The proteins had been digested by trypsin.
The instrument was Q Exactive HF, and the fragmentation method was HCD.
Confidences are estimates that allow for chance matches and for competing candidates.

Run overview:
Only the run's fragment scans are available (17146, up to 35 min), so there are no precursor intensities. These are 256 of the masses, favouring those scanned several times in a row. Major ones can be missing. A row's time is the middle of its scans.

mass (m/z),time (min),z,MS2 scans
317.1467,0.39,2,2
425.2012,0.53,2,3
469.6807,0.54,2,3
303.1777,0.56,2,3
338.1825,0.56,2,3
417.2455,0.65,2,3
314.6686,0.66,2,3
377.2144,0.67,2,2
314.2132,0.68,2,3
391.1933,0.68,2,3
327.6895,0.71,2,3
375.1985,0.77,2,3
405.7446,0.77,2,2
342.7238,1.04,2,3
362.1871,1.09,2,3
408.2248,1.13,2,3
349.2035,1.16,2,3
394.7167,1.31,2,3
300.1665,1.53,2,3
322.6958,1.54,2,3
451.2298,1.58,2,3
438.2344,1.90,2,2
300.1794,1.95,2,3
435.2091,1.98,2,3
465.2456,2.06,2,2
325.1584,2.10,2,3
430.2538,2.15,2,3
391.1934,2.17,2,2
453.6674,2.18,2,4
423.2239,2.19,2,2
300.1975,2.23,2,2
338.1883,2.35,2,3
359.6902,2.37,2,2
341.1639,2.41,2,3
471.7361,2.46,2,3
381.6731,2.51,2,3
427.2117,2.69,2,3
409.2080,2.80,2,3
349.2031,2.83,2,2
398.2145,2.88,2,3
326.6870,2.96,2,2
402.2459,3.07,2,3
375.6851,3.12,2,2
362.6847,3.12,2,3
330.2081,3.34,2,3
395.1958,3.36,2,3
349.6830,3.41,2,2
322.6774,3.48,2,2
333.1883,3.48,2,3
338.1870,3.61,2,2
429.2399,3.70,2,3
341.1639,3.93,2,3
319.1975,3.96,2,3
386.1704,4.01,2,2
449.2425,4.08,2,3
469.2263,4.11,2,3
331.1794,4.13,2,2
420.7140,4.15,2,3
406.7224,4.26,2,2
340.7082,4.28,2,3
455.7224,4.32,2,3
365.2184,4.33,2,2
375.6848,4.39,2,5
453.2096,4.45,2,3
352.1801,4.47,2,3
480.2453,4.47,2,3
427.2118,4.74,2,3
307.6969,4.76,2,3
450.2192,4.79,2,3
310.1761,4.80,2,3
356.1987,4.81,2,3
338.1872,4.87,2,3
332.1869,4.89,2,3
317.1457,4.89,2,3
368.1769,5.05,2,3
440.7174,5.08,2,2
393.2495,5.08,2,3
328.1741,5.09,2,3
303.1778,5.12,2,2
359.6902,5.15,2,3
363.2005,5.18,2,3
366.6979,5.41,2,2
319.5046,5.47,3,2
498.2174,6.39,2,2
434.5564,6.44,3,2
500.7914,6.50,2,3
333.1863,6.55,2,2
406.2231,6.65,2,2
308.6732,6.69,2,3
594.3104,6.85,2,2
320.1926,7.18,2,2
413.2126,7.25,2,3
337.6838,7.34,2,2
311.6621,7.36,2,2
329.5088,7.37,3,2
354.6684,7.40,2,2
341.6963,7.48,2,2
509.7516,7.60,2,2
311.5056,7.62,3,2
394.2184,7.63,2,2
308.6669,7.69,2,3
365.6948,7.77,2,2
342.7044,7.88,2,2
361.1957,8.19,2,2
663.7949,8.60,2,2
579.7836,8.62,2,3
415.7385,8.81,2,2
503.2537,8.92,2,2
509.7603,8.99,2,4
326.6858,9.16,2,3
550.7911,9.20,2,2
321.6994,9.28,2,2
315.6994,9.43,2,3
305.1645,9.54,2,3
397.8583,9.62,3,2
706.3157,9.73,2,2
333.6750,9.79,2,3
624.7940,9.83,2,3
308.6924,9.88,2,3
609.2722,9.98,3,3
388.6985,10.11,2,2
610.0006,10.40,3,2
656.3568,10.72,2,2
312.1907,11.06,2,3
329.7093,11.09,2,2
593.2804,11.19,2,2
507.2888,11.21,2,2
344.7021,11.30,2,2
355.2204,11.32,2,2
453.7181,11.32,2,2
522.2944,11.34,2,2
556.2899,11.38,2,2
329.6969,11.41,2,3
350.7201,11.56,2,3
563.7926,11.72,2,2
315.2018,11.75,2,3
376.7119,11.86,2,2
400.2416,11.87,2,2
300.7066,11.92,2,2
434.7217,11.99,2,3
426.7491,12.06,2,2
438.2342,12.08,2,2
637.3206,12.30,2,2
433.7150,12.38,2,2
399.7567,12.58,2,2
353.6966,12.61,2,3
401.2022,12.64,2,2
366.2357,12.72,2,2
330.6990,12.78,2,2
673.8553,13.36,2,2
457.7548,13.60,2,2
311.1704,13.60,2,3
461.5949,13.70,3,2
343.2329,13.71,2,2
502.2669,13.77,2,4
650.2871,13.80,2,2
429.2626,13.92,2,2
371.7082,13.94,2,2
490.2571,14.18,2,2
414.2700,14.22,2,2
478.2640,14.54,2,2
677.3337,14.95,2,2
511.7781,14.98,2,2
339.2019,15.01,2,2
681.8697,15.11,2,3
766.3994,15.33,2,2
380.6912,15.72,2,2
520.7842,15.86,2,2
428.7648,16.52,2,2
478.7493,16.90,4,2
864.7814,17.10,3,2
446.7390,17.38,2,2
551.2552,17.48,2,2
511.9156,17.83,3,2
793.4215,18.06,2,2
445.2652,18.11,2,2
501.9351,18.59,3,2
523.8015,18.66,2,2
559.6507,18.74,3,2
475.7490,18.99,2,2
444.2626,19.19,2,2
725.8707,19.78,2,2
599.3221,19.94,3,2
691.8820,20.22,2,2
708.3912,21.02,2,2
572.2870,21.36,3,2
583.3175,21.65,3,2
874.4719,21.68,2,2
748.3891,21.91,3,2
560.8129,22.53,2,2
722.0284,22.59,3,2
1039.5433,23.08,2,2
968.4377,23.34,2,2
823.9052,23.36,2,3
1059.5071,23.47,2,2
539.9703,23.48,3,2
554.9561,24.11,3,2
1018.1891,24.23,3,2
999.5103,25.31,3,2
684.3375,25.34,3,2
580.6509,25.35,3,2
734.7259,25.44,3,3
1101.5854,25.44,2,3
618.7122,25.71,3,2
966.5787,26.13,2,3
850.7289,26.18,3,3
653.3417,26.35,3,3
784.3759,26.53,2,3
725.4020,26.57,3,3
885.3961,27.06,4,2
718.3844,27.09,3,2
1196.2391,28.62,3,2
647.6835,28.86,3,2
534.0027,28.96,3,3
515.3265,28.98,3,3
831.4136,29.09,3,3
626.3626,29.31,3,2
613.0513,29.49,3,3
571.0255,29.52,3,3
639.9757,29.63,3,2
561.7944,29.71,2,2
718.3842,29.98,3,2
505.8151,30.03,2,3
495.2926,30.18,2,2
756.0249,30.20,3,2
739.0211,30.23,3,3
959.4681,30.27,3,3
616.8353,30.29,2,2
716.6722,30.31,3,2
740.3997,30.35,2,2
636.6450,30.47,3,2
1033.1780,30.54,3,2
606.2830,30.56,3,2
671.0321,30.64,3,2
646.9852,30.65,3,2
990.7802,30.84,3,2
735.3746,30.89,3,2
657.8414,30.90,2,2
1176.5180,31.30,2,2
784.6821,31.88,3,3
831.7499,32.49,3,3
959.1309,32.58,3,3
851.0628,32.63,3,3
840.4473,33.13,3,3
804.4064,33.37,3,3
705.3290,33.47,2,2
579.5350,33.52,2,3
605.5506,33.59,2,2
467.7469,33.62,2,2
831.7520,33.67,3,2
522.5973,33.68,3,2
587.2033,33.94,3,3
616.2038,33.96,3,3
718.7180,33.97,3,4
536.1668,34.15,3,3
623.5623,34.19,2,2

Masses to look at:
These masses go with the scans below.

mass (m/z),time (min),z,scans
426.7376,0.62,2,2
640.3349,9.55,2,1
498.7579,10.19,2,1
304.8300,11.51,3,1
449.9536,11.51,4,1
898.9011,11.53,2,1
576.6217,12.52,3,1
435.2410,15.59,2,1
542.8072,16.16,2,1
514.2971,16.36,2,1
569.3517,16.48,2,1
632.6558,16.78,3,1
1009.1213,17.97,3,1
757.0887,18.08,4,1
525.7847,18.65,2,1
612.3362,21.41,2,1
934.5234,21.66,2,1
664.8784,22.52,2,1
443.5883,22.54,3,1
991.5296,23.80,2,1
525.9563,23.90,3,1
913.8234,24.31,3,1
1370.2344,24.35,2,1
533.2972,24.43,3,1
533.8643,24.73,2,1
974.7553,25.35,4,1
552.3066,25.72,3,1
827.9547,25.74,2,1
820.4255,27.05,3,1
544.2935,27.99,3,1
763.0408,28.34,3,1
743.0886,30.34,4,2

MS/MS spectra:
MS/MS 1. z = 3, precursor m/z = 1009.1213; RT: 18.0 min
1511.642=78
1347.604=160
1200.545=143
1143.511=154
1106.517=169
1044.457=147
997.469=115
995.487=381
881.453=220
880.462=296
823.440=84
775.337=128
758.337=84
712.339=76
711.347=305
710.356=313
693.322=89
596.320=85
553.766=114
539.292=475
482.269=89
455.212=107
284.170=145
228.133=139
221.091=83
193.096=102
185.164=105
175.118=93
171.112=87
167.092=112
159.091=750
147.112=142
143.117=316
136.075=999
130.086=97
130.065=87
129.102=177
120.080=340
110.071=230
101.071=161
Call: (cam)-LGWSQYHDTGFYGNGYQNGIGNGPTHK, 20%; or LGWSQYH(cam)DTGFYGNGYQNGIGNGPTHK, 10%
These differ only in where the modification sits.
Assigned peaks under the best match: imm. Y = 136.075 | imm. W = 159.091 | y_5 = 539.292 | imm. F = 120.080 | a_1 = 143.117 | y_7 = 710.356 | y_9 = 880.462 | imm. H = 110.071 | y_1-H2O = 129.102 | imm. Q = 101.071 | b_8 = 1044.457 | y_2 = 284.170 | y_1 = 147.112 | b_2 = 228.133 | b_6-NH3 = 775.337 | int. YG-CO = 193.096 | y_1-NH3 = 130.086 | y_7-NH3 = 693.322 | y_4 = 482.269 | b_1 = 171.112 | y_8 = 823.440 | int. YG = 221.091

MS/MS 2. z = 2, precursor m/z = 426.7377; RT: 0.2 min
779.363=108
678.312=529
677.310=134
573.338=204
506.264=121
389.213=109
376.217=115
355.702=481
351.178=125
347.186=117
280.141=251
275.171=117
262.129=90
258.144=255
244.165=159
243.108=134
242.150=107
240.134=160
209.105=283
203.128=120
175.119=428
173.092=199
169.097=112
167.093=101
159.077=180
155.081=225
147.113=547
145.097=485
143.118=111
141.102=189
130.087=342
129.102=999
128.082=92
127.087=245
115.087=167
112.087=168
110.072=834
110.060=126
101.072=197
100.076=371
Call: AAHAINQK, 99%
Assigned peaks: y_1-H2O = 129.102 | imm. H = 110.072 | y_1 = 147.113 | y_6++ = 355.702 | y_1-NH3 = 130.087 | y_2-NH3 = 258.144 | b_3 = 280.141 | y_5 = 573.338 | imm. Q = 101.072 | a_2 = 115.087 | b_4 = 351.178 | y_2 = 275.171 | y_6-NH3++ = 347.186 | y_3 = 389.213 | b_3-H2O = 262.129

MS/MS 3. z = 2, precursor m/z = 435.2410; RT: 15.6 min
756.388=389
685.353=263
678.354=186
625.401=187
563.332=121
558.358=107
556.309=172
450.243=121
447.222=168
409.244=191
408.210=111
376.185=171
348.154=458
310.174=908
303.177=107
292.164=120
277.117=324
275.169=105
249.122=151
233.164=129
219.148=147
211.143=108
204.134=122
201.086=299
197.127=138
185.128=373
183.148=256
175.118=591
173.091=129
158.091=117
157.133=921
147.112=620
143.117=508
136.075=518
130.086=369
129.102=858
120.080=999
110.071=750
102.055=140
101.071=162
Call: LAEFVYK, 99%
Assigned peaks: imm. F = 120.080 | a_2 = 157.133 | y_2 = 310.174 | y_1-H2O = 129.102 | y_1 = 147.112 | imm. Y = 136.075 | int. AEF = 348.154 | y_6 = 756.388 | b_2 = 185.128 | y_1-NH3 = 130.086 | int. EF = 277.117 | int. AE = 201.086 | y_5 = 685.353 | y_3 = 409.244 | y_4 = 556.309 | int. EFV = 376.185 | int. AEFV = 447.222 | int. EF-CO = 249.122 | imm. E = 102.055 | int. AE-CO = 173.091 | y_2-H2O = 292.164

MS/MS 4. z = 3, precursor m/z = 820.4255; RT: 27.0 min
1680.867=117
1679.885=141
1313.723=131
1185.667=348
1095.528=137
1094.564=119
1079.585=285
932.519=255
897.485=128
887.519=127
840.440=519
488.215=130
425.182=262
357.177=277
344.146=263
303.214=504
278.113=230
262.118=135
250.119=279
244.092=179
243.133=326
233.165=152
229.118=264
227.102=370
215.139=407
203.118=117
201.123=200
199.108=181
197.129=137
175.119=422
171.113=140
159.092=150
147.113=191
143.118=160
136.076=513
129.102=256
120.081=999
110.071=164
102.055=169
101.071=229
Call: LENYFIPEFNLFSSNLIDKR, 90%
Assigned peaks: imm. F = 120.081 | y_14++ = 840.440 | imm. Y = 136.076 | y_2 = 303.214 | y_1 = 175.119 | a_2 = 215.139 | int. PE = 227.102 | b_2 = 243.133 | y_9 = 1079.585 | int. NY-CO = 250.119 | b_3 = 357.177 | int. ID = 229.118 | int. NYF = 425.182 | y_8 = 932.519 | int. NY = 278.113 | int. ID-CO = 201.123 | int. PE-CO = 199.108 | int. EN = 244.092 | imm. E = 102.055 | y_14 = 1679.885 | int. FN = 262.118 | int. PEFN = 488.215

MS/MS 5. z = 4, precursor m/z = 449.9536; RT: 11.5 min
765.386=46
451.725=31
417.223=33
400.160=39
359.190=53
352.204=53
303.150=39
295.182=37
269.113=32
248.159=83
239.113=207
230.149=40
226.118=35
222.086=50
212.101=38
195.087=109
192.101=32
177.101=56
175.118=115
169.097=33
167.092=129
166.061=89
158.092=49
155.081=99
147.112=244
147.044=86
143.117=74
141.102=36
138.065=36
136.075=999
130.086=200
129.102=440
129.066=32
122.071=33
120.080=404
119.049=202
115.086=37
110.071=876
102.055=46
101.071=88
Call: YTHFDSGSHGFNAQTK, 90%
Assigned peaks: imm. Y = 136.075 | imm. H = 110.071 | y_1-H2O = 129.102 | imm. F = 120.080 | y_1 = 147.112 | int. TH = 239.113 | y_1-NH3 = 130.086 | int. HG-CO = 167.092 | int. HG = 195.087 | imm. Q = 101.071 | y_2 = 248.159 | y_3-NH3 = 359.190 | y_7 = 765.386 | y_2-H2O = 230.149 | int. HFD = 400.160 | y_8++ = 451.725

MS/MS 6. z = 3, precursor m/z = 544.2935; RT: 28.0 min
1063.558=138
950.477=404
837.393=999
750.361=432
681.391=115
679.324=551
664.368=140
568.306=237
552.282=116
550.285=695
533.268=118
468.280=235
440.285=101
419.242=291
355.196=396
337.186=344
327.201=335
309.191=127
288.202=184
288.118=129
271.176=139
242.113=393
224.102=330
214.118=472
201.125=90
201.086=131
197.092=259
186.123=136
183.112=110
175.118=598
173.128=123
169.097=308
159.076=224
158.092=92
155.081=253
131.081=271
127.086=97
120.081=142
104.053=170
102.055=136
Call: VNPGSIILSAEMMLR, 99%
Assigned peaks: y_7 = 837.393 | y_4 = 550.285 | y_1 = 175.118 | y_5 = 679.324 | b_2 = 214.118 | y_6 = 750.361 | y_8 = 950.477 | int. PGSI = 355.196 | int. PGS = 242.113 | int. PGS-H2O = 224.102 | y_3 = 419.242 | int. SA-CO = 131.081 | b_2-NH3 = 197.092 | int. PG = 155.081 | b_6 = 568.306 | int. PGSII = 468.280 | int. SA = 159.076 | y_2 = 288.202 | imm. M = 104.053 | b_7-NH3 = 664.368 | y_2-NH3 = 271.176 | y_9 = 1063.558 | a_2 = 186.123 | imm. E = 102.055 | int. AE = 201.086 | int. SAE = 288.118 | b_7 = 681.391 | int. PG-CO = 127.086 | y_1-NH3 = 158.092

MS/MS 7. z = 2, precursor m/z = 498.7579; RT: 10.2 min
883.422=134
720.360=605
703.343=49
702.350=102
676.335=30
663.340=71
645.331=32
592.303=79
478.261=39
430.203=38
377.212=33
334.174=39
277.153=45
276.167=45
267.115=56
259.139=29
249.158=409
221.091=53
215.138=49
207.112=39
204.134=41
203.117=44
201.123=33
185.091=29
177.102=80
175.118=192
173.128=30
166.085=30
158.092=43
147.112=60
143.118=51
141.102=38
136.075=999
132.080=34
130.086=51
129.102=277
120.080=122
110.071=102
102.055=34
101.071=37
Call: LYGANTTTR, 99%
Assigned peaks: imm. Y = 136.075 | y_7 = 720.360 | a_2 = 249.158 | y_1 = 175.118 | y_8 = 883.422 | y_7-H2O = 702.350 | y_5 = 592.303 | y_6 = 663.340 | int. YG = 221.091 | b_7-H2O = 703.343 | b_2 = 277.153 | y_2 = 276.167 | y_1-NH3 = 158.092 | b_3 = 334.174 | y_4 = 478.261 | y_3 = 377.212 | y_6-H2O = 645.331 | y_2-NH3 = 259.139

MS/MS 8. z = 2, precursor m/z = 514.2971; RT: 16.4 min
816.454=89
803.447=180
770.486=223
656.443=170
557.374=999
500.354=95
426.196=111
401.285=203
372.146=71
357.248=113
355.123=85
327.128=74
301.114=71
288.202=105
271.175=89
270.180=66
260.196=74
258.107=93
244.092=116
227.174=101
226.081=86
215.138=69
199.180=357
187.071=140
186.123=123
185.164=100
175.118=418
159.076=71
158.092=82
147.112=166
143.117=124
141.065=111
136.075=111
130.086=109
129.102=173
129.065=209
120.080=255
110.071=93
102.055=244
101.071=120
Call: AGENVGVLLR, 99%
Assigned peaks: y_5 = 557.374 | y_1 = 175.118 | int. LL-CO = 199.180 | imm. E = 102.055 | y_7 = 770.486 | b_2 = 129.065 | y_3 = 401.285 | y_6 = 656.443 | int. GE = 187.071 | a_2 = 101.071 | int. EN = 244.092 | y_2 = 288.202 | int. LL = 227.174 | y_4 = 500.354 | b_3 = 258.107 | y_2-NH3 = 271.175 | int. EN-H2O = 226.081 | b_4-NH3 = 355.123 | y_1-NH3 = 158.092 | b_4 = 372.146 | int. GE-CO = 159.076 | int. GEN = 301.114 | int. GVL = 270.180

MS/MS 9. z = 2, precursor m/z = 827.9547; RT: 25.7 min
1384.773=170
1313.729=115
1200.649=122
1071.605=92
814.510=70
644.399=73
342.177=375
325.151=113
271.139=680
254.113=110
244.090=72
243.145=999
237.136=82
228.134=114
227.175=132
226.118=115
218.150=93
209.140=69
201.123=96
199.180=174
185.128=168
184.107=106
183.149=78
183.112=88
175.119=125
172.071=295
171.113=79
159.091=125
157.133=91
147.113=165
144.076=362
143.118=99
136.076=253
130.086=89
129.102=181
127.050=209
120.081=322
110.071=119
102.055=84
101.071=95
Call: (cam)-NVALEEQAVEALLAK, 75%
Assigned peaks: a_2 = 243.145 | b_2 = 271.139 | b_3 = 342.177 | a_1 = 144.076 | b_1 = 172.071 | y_1-H2O = 129.102 | int. LL-CO = 199.180 | y_13 = 1384.773 | int. AL = 185.128 | y_1 = 147.113 | int. LL = 227.175 | y_11 = 1200.649 | y_12 = 1313.729 | b_3-NH3 = 325.151 | b_2-NH3 = 254.113 | int. VA-CO = 143.118 | y_2-NH3 = 201.123 | imm. Q = 101.071 | y_2 = 218.150 | y_10 = 1071.605 | int. AL-CO = 157.133 | y_1-NH3 = 130.086 | imm. E = 102.055 | int. VA = 171.113 | y_6 = 644.399

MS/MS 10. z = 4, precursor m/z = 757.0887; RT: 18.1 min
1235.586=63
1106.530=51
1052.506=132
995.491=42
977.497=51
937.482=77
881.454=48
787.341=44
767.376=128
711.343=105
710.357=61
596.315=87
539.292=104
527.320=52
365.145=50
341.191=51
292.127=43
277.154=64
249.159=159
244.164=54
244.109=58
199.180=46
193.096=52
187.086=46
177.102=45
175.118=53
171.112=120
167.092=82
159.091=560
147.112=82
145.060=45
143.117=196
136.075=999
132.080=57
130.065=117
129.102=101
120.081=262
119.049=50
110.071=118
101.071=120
Call: LGWSQYHDTGFYGNGYQNGIGNGPTH(cam)K, 40%
Assigned peaks: imm. Y = 136.075 | imm. W = 159.091 | imm. F = 120.081 | a_2 = 143.117 | y_7 = 767.376 | b_2 = 171.112 | imm. Q = 101.071 | imm. H = 110.071 | y_4 = 539.292 | y_1-H2O = 129.102 | y_5 = 596.315 | y_1 = 147.112 | y_9 = 937.482 | y_6 = 710.357 | int. GW = 244.109 | y_2 = 341.191 | int. QY = 292.127

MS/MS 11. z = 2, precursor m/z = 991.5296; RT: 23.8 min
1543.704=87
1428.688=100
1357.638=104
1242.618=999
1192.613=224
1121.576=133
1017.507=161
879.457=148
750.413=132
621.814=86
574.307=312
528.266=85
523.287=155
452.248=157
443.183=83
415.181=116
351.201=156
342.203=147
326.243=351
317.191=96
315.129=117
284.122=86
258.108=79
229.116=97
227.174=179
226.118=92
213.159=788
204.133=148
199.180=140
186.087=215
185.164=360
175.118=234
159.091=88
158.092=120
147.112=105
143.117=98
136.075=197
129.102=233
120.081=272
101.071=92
Call: VLLLDADPQGSALDWAAAR, 90%
Assigned peaks: y_12 = 1242.618 | b_2 = 213.159 | a_2 = 185.164 | b_3 = 326.243 | y_5 = 574.307 | y_1 = 175.118 | int. QG = 186.087 | int. LL = 227.174 | y_10 = 1017.507 | int. LLD = 342.203 | int. LL-CO = 199.180 | y_1-NH3 = 158.092 | int. LDAD = 415.181 | y_13 = 1357.638 | y_14 = 1428.688 | int. LD = 229.116 | y_3 = 317.191 | int. PQ = 226.118 | imm. Q = 101.071 | imm. W = 159.091 | y_15 = 1543.704 | y_12++ = 621.814 | int. ADP = 284.122

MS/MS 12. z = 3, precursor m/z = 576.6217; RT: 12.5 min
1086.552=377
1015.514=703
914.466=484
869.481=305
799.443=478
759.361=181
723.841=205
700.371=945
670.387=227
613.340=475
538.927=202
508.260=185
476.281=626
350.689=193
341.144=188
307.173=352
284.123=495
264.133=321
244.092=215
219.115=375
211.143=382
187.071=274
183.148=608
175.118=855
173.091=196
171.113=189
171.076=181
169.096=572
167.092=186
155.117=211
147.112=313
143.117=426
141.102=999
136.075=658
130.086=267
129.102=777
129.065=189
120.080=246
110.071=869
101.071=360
Call: LPADGSTATDVSHSTIR, 99%
Assigned peaks: int. PA-CO = 141.102 | y_6 = 700.371 | imm. H = 110.071 | y_1 = 175.118 | y_9 = 1015.514 | y_4 = 476.281 | a_2 = 183.148 | int. PA = 169.096 | int. PAD = 284.123 | y_8 = 914.466 | y_7 = 799.443 | y_5 = 613.340 | b_2 = 211.143 | y_10 = 1086.552 | y_5++ = 307.173 | int. AD = 187.071 | int. ADG = 244.092 | y_14++ = 723.841 | y_16+++ = 538.927 | int. TA = 173.091 | y_6++ = 350.689 | int. PADG = 341.144 | y_9++ = 508.260 | y_15++ = 759.361

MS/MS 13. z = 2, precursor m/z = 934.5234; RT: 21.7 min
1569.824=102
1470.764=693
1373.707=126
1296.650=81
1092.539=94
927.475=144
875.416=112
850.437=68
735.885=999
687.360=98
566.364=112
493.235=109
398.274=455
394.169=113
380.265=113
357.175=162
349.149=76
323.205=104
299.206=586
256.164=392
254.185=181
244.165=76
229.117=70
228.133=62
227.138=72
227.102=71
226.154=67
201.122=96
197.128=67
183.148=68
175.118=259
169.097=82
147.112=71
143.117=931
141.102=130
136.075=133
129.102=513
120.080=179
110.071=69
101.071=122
Call: (cam)-LKVPPAINQFTQALDR, 30%; or LK(cam)VPPAINQFTQALDR, 5%
These differ only in where the modification sits.
Assigned peaks under the best match: y_13++ = 735.885 | a_1 = 143.117 | y_13 = 1470.764 | b_2 = 299.206 | b_3 = 398.274 | y_1 = 175.118 | imm. F = 120.080 | int. PA-CO = 141.102 | y_12 = 1373.707 | imm. Q = 101.071 | b_3-H2O = 380.265 | y_14 = 1569.824 | y_12++ = 687.360 | int. LD-CO = 201.122 | y_9 = 1092.539 | int. PA = 169.097 | int. LD = 229.117 | y_7 = 850.437 | int. VP = 197.128 | int. IN = 228.133

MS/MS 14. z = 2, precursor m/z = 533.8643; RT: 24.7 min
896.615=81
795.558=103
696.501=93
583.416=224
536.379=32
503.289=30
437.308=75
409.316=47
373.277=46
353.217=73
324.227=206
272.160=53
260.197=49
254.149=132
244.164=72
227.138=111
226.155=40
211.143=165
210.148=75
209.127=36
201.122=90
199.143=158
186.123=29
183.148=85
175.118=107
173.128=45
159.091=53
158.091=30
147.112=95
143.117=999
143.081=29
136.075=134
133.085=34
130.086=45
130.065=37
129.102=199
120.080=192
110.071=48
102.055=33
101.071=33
Call: (cam)-LTVLPLLLK, 85%
Assigned peaks: a_1 = 143.117 | y_5 = 583.416 | int. LPL = 324.227 | y_1-H2O = 129.102 | int. LP = 211.143 | b_2-H2O = 254.149 | y_7 = 795.558 | y_1 = 147.112 | y_6 = 696.501 | int. TV = 201.122 | int. LP-CO = 183.148 | y_8 = 896.615 | int. LPLL = 437.308 | b_3-H2O = 353.217 | a_2 = 244.164 | b_2 = 272.160 | y_2 = 260.197 | y_3 = 373.277 | y_1-NH3 = 130.086 | int. TV-CO = 173.128

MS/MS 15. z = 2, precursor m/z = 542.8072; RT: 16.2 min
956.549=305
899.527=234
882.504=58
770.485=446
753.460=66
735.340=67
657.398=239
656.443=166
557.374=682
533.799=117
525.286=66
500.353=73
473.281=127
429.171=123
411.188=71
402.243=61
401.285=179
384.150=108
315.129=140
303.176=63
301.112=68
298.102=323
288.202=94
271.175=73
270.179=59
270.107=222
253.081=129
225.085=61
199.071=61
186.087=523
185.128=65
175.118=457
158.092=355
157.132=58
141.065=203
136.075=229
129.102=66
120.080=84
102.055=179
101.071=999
Against scan 8, this peptide measures about 57.02 Da heavier. Recurring here: that scan's y_1, y_2, y_3, y_4, y_5, y_6 and y_7. Shifted by that mass: that scan's b_2 to 186.087, b_3 to 315.129, b_4 to 429.171.
Call: (cam)-AGENVGVLLR, 90%
Assigned peaks: a_1 = 101.071 | y_5 = 557.374 | b_2 = 186.087 | y_1 = 175.118 | y_7 = 770.485 | a_2 = 158.092 | y_9 = 956.549 | y_8 = 899.527 | imm. E = 102.055 | y_3 = 401.285 | y_6 = 656.443 | b_3 = 315.129 | b_4 = 429.171 | prec-H2O++ = 533.799 | y_2 = 288.202 | y_4 = 500.353 | y_2-NH3 = 271.175 | int. GEN = 301.112 | y_7-NH3 = 753.460 | int. GVL = 270.179 | y_8-NH3 = 882.504

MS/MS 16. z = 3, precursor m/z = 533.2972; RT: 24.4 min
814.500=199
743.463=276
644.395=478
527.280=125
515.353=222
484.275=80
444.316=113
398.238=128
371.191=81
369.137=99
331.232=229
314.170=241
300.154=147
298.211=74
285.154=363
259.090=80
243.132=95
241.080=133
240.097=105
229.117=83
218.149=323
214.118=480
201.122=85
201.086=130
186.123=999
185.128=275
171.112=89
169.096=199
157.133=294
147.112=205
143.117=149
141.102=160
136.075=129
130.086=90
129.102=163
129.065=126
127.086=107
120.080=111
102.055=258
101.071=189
Call: NVALEEQAVEALLAK, 99%
Assigned peaks: a_2 = 186.123 | b_2 = 214.118 | y_6 = 644.395 | b_3 = 285.154 | y_2 = 218.149 | int. AL-CO = 157.133 | y_7 = 743.463 | int. AL = 185.128 | imm. E = 102.055 | int. ALE = 314.170 | y_3 = 331.232 | y_5 = 515.353 | y_1 = 147.112 | y_8 = 814.500 | imm. Q = 101.071 | y_1-H2O = 129.102 | int. VA-CO = 143.117 | int. AVE = 300.154 | int. EE-H2O = 241.080 | int. EA = 201.086 | b_4 = 398.238 | b_5 = 527.280 | y_4 = 444.316 | int. LE = 243.132 | y_1-NH3 = 130.086 | int. VA = 171.112 | y_2-NH3 = 201.122 | int. VE = 229.117 | int. AVEA = 371.191 | int. EE = 259.090 | int. ALL = 298.211

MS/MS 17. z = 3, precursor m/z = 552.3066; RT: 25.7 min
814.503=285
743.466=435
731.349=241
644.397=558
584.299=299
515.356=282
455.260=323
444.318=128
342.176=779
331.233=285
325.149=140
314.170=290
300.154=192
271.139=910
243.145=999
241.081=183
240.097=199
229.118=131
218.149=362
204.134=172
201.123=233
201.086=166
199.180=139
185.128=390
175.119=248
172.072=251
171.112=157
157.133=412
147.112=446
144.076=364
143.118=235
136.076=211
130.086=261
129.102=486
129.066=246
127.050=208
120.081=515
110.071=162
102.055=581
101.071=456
Compared with scan 16, the neutral mass is about 57.03 Da heavier. The peaks in common include that scan's y_1, y_2, y_3, y_4, y_5, y_6, y_7 and y_8. Moved by the same mass: that scan's b_2 to 271.139, b_3 to 342.176, b_4 to 455.260, b_5 to 584.299.
Call: (cam)-NVALEEQAVEALLAK, 90%
Assigned peaks: a_2 = 243.145 | b_2 = 271.139 | b_3 = 342.176 | imm. E = 102.055 | y_6 = 644.397 | y_1-H2O = 129.102 | imm. Q = 101.071 | y_1 = 147.112 | y_7 = 743.466 | int. AL-CO = 157.133 | int. AL = 185.128 | a_1 = 144.076 | y_2 = 218.149 | b_4 = 455.260 | b_5 = 584.299 | int. ALE = 314.170 | y_3 = 331.233 | y_8 = 814.503 | y_5 = 515.356 | y_1-NH3 = 130.086 | b_1 = 172.072 | int. VA-CO = 143.118 | y_2-NH3 = 201.123 | int. AVE = 300.154 | int. EA = 201.086 | int. VA = 171.112 | b_3-NH3 = 325.149 | int. VE = 229.118 | y_4 = 444.318

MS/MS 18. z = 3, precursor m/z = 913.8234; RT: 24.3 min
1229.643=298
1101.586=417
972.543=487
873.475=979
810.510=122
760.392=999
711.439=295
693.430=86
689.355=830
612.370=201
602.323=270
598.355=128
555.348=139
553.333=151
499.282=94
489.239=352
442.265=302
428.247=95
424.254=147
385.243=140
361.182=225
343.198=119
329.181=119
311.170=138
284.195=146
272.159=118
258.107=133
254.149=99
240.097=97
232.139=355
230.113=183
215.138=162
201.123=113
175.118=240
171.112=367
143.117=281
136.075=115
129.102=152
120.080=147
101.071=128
Call: AVITGLGVVSSIGNNQQEVLASLQEGR, 99%
Assigned peaks: y_7 = 760.392 | y_8 = 873.475 | y_6 = 689.355 | y_9 = 972.543 | y_10 = 1101.586 | b_2 = 171.112 | y_2 = 232.139 | y_4 = 489.239 | b_5 = 442.265 | y_11 = 1229.643 | b_8 = 711.439 | a_2 = 143.117 | y_5 = 602.323 | y_1 = 175.118 | y_3 = 361.182 | b_7 = 612.370 | int. QE-CO = 230.113 | int. IT = 215.138 | b_5-H2O = 424.254 | b_3 = 284.195 | b_4 = 385.243 | b_6 = 555.348 | int. SLQ-H2O = 311.170 | int. QE = 258.107 | imm. Q = 101.071 | b_9 = 810.510 | int. SLQ = 329.181 | int. GVVS = 343.198 | int. ITG = 272.159 | int. SI = 201.123 | int. ITG-H2O = 254.149 | int. QE-H2O = 240.097 | b_8-H2O = 693.430

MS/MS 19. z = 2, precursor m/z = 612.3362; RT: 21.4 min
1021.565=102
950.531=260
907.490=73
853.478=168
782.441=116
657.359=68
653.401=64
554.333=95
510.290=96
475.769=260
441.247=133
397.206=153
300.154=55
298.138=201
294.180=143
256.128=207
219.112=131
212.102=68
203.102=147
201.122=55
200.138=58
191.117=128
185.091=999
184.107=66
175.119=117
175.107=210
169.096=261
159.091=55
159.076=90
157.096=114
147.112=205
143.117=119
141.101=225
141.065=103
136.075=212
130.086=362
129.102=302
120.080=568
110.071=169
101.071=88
Call: TTAPAEVLFFK, 99%
Assigned peaks: b_2-H2O = 185.091 | imm. F = 120.080 | y_1-NH3 = 130.086 | y_1-H2O = 129.102 | int. AP = 169.096 | y_8 = 950.531 | y_8++ = 475.769 | int. AP-CO = 141.101 | a_2 = 175.107 | b_3-H2O = 256.128 | y_1 = 147.112 | int. PAE = 298.138 | y_7 = 853.478 | int. PAEV = 397.206 | b_2 = 203.102 | y_2 = 294.180 | y_3 = 441.247 | y_6 = 782.441 | y_9 = 1021.565 | int. PAEVL = 510.290 | y_4 = 554.333 | int. PAEVLF = 657.359 | y_5 = 653.401 | int. AEV = 300.154

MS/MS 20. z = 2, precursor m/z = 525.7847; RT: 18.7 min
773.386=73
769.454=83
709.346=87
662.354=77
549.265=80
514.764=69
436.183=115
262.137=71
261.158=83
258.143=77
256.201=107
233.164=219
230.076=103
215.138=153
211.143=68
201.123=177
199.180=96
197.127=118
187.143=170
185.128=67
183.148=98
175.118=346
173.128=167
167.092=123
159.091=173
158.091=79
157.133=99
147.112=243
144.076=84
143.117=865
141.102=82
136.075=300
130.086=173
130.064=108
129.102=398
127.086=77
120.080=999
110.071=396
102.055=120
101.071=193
Call: IFQILC(cam)EK, 90%
Assigned peaks: imm. F = 120.080 | y_1-H2O = 129.102 | y_1 = 147.112 | a_2 = 233.164 | imm. Q = 101.071 | y_1-NH3 = 130.086 | imm. E = 102.055 | y_3 = 436.183 | b_2 = 261.158 | y_4 = 549.265 | y_2-H2O = 258.143 | y_5 = 662.354 | y_6-NH3 = 773.386

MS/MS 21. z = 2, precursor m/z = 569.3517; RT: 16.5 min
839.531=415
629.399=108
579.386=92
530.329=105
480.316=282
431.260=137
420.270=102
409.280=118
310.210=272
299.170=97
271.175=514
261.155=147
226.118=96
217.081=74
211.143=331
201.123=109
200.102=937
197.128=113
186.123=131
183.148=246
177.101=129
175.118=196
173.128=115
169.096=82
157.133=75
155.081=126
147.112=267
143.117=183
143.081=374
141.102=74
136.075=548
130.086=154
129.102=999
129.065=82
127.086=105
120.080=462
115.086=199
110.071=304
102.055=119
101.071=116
Call: AAGVPLVVAVNK, 99%
Assigned peaks: y_1-H2O = 129.102 | b_3 = 200.102 | a_4 = 271.175 | y_8 = 839.531 | b_2 = 143.081 | int. PLVVA = 480.316 | int. VPL = 310.210 | y_1 = 147.112 | a_2 = 115.086 | y_1-NH3 = 130.086 | y_2 = 261.155 | y_4 = 431.260 | int. VPLV = 409.280 | y_6 = 629.399 | y_5 = 530.329 | y_8++ = 420.270 | b_4 = 299.170 | int. PLVVAV = 579.386

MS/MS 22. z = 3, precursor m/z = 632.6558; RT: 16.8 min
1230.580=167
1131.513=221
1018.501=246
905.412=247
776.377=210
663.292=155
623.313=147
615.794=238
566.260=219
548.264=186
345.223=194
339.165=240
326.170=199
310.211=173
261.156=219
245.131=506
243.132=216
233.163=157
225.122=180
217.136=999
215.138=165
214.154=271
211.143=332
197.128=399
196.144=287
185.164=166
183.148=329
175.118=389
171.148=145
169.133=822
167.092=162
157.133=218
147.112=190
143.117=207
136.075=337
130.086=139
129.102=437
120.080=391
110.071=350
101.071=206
Call: QLDPLVVGQEH(cam)YDVAR, 35%
Assigned peaks: y_1 = 175.118 | imm. H = 110.071 | imm. Y = 136.075 | a_2 = 214.154 | b_3-H2O = 339.165 | y_10++ = 615.794 | y_9 = 1131.513 | y_9++ = 566.260 | b_13++ = 776.377 | a_1 = 101.071 | int. LDP = 326.170 | y_3 = 345.223 | b_2-NH3 = 225.122 | int. PLV = 310.211 | y_10 = 1230.580 | y_5 = 623.313

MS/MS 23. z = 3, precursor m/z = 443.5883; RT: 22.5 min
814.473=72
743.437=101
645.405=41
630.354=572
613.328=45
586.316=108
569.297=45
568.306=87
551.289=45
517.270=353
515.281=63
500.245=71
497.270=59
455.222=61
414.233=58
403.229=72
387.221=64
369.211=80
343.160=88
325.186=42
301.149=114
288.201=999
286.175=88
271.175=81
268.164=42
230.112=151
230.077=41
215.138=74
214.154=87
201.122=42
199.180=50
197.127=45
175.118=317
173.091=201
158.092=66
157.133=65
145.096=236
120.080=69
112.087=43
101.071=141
Call: TAITQAIINDLR, 99%
Assigned peaks: y_2 = 288.201 | y_5 = 630.354 | y_4 = 517.270 | y_1 = 175.118 | a_2 = 145.096 | b_2 = 173.091 | int. TQ = 230.112 | imm. Q = 101.071 | int. TQA = 301.149 | b_6 = 586.316 | y_6 = 743.437 | int. IND = 343.160 | b_3 = 286.175 | b_6-H2O = 568.306 | y_2-NH3 = 271.175 | b_4-H2O = 369.211 | int. IT = 215.138 | y_3 = 403.229 | y_7 = 814.473 | y_4-NH3 = 500.245 | y_1-NH3 = 158.092 | b_4 = 387.221 | b_5 = 515.281 | b_5-H2O = 497.270 | int. AITQ = 414.233 | y_5-NH3 = 613.328 | int. IT-H2O = 197.127 | imm. R-NH3 = 112.087 | b_3-H2O = 268.164 | int. ND = 230.077

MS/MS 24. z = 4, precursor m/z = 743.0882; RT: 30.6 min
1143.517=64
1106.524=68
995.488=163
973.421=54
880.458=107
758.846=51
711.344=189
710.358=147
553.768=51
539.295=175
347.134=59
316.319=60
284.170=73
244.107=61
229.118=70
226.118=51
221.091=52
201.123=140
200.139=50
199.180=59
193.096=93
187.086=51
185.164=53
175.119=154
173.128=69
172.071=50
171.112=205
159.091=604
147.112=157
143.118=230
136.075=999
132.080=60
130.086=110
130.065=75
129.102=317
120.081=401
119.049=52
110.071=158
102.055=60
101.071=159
Call: LGWSQYHDTGFYGNGYQN(deam)GIGNGPTHK, 80%; or LGWSQYHDTGFYGNGYQNGIGN(deam)GPTHK, 10%
These differ only in where the modification sits.
Assigned peaks under the best match: imm. Y = 136.075 | imm. W = 159.091 | imm. F = 120.081 | y_1-H2O = 129.102 | a_2 = 143.118 | b_2 = 171.112 | y_5 = 539.295 | y_10 = 995.488 | imm. Q = 101.071 | imm. H = 110.071 | y_1 = 147.112 | y_7 = 710.358 | y_1-NH3 = 130.086 | y_9 = 880.458 | int. YG-CO = 193.096 | y_2 = 284.170 | y_11-NH3 = 1106.524 | int. GW = 244.107 | int. YG = 221.091 | y_11-NH3++ = 553.768 | int. GN = 172.071

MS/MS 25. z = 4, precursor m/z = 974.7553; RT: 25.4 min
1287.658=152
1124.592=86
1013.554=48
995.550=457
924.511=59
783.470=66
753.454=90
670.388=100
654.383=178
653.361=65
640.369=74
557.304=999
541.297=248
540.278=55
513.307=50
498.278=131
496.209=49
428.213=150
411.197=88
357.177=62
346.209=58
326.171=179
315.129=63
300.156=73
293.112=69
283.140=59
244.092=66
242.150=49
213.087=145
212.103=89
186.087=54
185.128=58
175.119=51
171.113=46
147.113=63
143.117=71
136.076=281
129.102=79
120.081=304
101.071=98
Call: IADQLIVGGGIANTFVAAQGNNVGQSLYEPDLIPNAQK, 90%
Assigned peaks: y_5 = 557.304 | y_9 = 995.550 | imm. F = 120.081 | imm. Y = 136.076 | b_5 = 541.297 | int. PDL = 326.171 | b_6 = 654.383 | y_11 = 1287.658 | b_4 = 428.213 | int. PD = 213.087 | y_9++ = 498.278 | y_6 = 670.388 | imm. Q = 101.071 | b_7 = 753.454 | int. PN = 212.103 | int. PNAQ = 411.197 | y_10 = 1124.592 | y_1-H2O = 129.102 | b_3 = 300.156 | int. GI-CO = 143.117 | int. YE = 293.112 | int. DQ = 244.092 | y_7 = 783.470 | y_6-NH3 = 653.361 | y_1 = 147.113 | int. ADQ = 315.129 | int. DQL = 357.177 | b_10 = 924.511 | int. PNA = 283.140 | b_2 = 185.128 | y_3 = 346.209 | y_5-NH3 = 540.278 | int. AN = 186.087 | int. QL = 242.150 | int. GI = 171.113

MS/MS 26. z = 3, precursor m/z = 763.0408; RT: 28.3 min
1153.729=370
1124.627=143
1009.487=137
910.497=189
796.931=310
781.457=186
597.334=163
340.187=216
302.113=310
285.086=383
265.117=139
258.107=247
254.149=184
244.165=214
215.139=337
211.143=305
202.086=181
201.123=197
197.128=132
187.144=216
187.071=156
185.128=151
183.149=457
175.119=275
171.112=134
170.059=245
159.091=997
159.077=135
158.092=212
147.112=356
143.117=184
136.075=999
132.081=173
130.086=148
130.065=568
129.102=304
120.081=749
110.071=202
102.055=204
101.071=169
Call: WDYETPLEETLEALHDVVK, 90%
Assigned peaks: imm. Y = 136.075 | imm. W = 159.091 | y_1 = 147.112 | b_2 = 302.113 | y_14++ = 796.931 | y_1-H2O = 129.102 | int. PLE = 340.187 | imm. E = 102.055 | imm. H = 110.071 | y_8 = 910.497 | y_7 = 781.457 | y_5 = 597.334 | y_1-NH3 = 130.086 | y_10 = 1124.627

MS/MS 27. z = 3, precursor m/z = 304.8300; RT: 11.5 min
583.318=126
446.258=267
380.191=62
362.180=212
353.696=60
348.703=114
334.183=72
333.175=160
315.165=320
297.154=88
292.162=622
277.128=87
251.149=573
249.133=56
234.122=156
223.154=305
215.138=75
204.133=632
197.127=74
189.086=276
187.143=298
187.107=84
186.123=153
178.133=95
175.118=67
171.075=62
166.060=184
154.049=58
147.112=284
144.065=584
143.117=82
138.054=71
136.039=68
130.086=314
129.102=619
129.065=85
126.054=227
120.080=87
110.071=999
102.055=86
Call: DTLHLEGK, 99%
Assigned peaks: imm. H = 110.071 | y_2 = 204.133 | y_5++ = 292.162 | y_1-H2O = 129.102 | int. LH = 251.149 | y_3-H2O = 315.165 | y_1-NH3 = 130.086 | int. LH-CO = 223.154 | int. TL-CO = 187.143 | y_1 = 147.112 | a_2 = 189.086 | y_4 = 446.258 | int. HLE-H2O = 362.180 | y_3 = 333.175 | y_2-H2O = 186.123 | y_5 = 583.318 | y_6++ = 348.703 | imm. E = 102.055 | y_2-NH3 = 187.107 | int. TL = 215.138 | int. TL-H2O = 197.127 | int. HLE = 380.191

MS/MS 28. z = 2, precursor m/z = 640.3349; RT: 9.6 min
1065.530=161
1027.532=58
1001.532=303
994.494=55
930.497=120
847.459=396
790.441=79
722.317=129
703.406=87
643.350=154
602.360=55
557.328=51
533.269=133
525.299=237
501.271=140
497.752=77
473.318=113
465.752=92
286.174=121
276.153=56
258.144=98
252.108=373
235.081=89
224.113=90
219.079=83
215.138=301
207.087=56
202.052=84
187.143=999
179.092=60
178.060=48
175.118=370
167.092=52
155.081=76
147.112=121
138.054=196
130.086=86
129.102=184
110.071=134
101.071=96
Call: TIAM(ox)GSTEGLKR, 99%
Assigned peaks: a_2 = 187.143 | y_8 = 847.459 | y_1 = 175.118 | y_10-CH4SO = 1001.532 | b_2 = 215.138 | y_10 = 1065.530 | y_10-CH4SO++ = 501.271 | y_10++ = 533.269 | b_3 = 286.174 | y_9-CH4SO = 930.497 | y_4 = 473.318 | y_9-CH4SO++ = 465.752 | y_6 = 703.406 | int. AM(ox) = 219.079 | y_7 = 790.441 | y_9++ = 497.752 | y_5 = 602.360 | y_9 = 994.494

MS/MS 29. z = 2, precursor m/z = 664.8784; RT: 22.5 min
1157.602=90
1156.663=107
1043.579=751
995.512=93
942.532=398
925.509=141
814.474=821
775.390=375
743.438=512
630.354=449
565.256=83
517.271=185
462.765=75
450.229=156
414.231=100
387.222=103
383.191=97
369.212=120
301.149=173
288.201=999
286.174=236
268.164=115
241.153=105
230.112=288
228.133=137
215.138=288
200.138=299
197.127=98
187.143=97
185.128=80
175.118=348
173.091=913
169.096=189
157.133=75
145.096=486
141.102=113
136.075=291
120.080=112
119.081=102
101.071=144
The same neutral mass as scan 23, at another charge and at about the same time. Shared peaks include scan 23's b_3, b_4, y_1, y_2, y_4, y_5, y_6 and y_7.
Call: TAITQAIINDLR, 99%
Assigned peaks: y_2 = 288.201 | b_2 = 173.091 | y_7 = 814.474 | y_9 = 1043.579 | y_6 = 743.438 | a_2 = 145.096 | y_5 = 630.354 | y_8 = 942.532 | y_1 = 175.118 | int. IN-CO = 200.138 | int. IT = 215.138 | int. TQ = 230.112 | b_3 = 286.174 | y_4 = 517.271 | int. TQA = 301.149 | imm. Q = 101.071 | y_8-NH3 = 925.509 | int. IN = 228.133 | b_4-H2O = 369.212 | b_3-H2O = 268.164 | y_10 = 1156.663 | b_4 = 387.222 | int. AITQ = 414.231 | int. IT-H2O = 197.127 | int. IT-CO = 187.143 | int. AI = 185.128 | y_8-H2O++ = 462.765 | int. AI-CO = 157.133

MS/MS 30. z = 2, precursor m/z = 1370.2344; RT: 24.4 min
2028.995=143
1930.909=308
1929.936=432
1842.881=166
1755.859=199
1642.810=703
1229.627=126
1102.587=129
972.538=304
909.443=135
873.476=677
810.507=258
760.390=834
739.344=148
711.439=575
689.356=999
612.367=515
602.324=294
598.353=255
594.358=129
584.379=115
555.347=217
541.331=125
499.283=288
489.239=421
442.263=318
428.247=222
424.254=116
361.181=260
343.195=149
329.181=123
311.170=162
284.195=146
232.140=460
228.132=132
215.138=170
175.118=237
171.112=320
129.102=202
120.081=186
The same neutral mass as scan 18, at another charge and at about the same time. Recurring here: that scan's y_3, y_4, y_5, y_6, y_7, y_8, y_9 and y_11.
Call: AVITGLGVVSSIGNNQQEVLASLQEGR, 99%
Assigned peaks: y_6 = 689.356 | y_7 = 760.390 | y_15 = 1642.810 | y_8 = 873.476 | b_8 = 711.439 | b_7 = 612.367 | y_2 = 232.140 | y_18 = 1929.936 | y_4 = 489.239 | b_2 = 171.112 | b_5 = 442.263 | y_9 = 972.538 | y_5 = 602.324 | y_3 = 361.181 | b_9 = 810.507 | y_1 = 175.118 | b_6 = 555.347 | int. IT = 215.138 | int. SLQ-H2O = 311.170 | int. GVVS = 343.195 | b_3 = 284.195 | y_19 = 2028.995 | int. GLG = 228.132 | b_7-H2O = 594.358 | y_11 = 1229.627 | int. SLQ = 329.181 | b_5-H2O = 424.254

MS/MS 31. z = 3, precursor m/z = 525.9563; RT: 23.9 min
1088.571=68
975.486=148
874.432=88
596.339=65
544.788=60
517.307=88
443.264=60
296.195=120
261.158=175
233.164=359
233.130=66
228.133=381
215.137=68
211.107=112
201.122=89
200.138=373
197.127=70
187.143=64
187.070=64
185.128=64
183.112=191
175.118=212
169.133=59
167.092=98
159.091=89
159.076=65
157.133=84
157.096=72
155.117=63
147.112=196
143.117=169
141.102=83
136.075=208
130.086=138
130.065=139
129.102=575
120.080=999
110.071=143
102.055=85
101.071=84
Call: LNIFLTDLSH(cam)FAK, 65%
Assigned peaks: imm. F = 120.080 | y_1-H2O = 129.102 | b_2 = 228.133 | a_2 = 200.138 | int. IF-CO = 233.164 | y_1 = 147.112 | y_3++ = 183.112 | int. IF = 261.158 | y_8 = 975.486 | imm. H = 110.071 | y_1-NH3 = 130.086 | b_2-NH3 = 211.107 | y_2-NH3 = 201.122 | y_7 = 874.432 | int. LT-H2O = 197.127 | int. LT = 215.137 | y_9 = 1088.571 | int. LT-CO = 187.143 | y_9++ = 544.788

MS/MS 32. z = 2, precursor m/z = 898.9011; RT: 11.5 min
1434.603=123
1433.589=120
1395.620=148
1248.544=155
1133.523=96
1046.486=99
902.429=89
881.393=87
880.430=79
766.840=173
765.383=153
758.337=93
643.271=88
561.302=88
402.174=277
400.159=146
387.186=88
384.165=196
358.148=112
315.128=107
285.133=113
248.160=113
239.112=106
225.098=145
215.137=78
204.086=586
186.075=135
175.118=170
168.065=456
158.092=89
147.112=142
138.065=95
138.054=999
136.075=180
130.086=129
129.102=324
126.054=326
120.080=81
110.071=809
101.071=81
The same neutral mass as scan 5, at another charge and at about the same time. The peaks in common include that scan's y_1, y_2 and y_7.
Call: YTHFDSGSHGFNAQTK, 99%
Assigned peaks: imm. H = 110.071 | y_1-H2O = 129.102 | b_3 = 402.174 | b_3-H2O = 384.165 | imm. Y = 136.075 | y_14++ = 766.840 | y_12 = 1248.544 | y_7 = 765.383 | y_13 = 1395.620 | int. HFD = 400.159 | y_1 = 147.112 | y_1-NH3 = 130.086 | y_2 = 248.160 | y_10 = 1046.486 | y_11 = 1133.523 | y_14-NH3++ = 758.337 | y_8 = 902.429 | y_5 = 561.302 | imm. F = 120.080 | imm. Q = 101.071

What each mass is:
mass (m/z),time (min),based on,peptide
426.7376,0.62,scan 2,AAHAINQK
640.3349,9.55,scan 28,TIAM(ox)GSTEGLKR
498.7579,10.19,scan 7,LYGANTTTR
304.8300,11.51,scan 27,DTLHLEGK
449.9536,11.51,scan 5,YTHFDSGSHGFNAQTK
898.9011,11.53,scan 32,YTHFDSGSHGFNAQTK
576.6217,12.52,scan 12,LPADGSTATDVSHSTIR
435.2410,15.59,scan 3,LAEFVYK
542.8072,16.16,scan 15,(cam)-AGENVGVLLR
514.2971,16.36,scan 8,AGENVGVLLR
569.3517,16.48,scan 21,AAGVPLVVAVNK
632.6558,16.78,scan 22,QLDPLVVGQEH(cam)YDVAR (only a guess)
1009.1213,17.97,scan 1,(cam)-LGWSQYHDTGFYGNGYQNGIGNGPTHK (only a guess)
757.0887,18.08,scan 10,LGWSQYHDTGFYGNGYQNGIGNGPTH(cam)K (only a guess)
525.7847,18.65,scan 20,IFQILC(cam)EK
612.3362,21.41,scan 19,TTAPAEVLFFK
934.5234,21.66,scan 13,(cam)-LKVPPAINQFTQALDR (only a guess)
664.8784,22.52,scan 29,TAITQAIINDLR
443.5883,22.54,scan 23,TAITQAIINDLR
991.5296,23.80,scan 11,VLLLDADPQGSALDWAAAR
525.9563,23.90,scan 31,LNIFLTDLSH(cam)FAK (uncertain)
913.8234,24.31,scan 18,AVITGLGVVSSIGNNQQEVLASLQEGR
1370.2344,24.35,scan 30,AVITGLGVVSSIGNNQQEVLASLQEGR
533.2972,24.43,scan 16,NVALEEQAVEALLAK
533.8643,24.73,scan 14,(cam)-LTVLPLLLK
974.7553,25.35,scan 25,IADQLIVGGGIANTFVAAQGNNVGQSLYEPDLIPNAQK
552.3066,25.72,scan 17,(cam)-NVALEEQAVEALLAK
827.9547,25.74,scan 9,(cam)-NVALEEQAVEALLAK (uncertain)
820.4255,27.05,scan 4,LENYFIPEFNLFSSNLIDKR
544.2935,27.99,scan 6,VNPGSIILSAEMMLR
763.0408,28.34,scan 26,WDYETPLEETLEALHDVVK
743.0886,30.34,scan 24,LGWSQYHDTGFYGNGYQN(deam)GIGNGPTHK (site uncertain)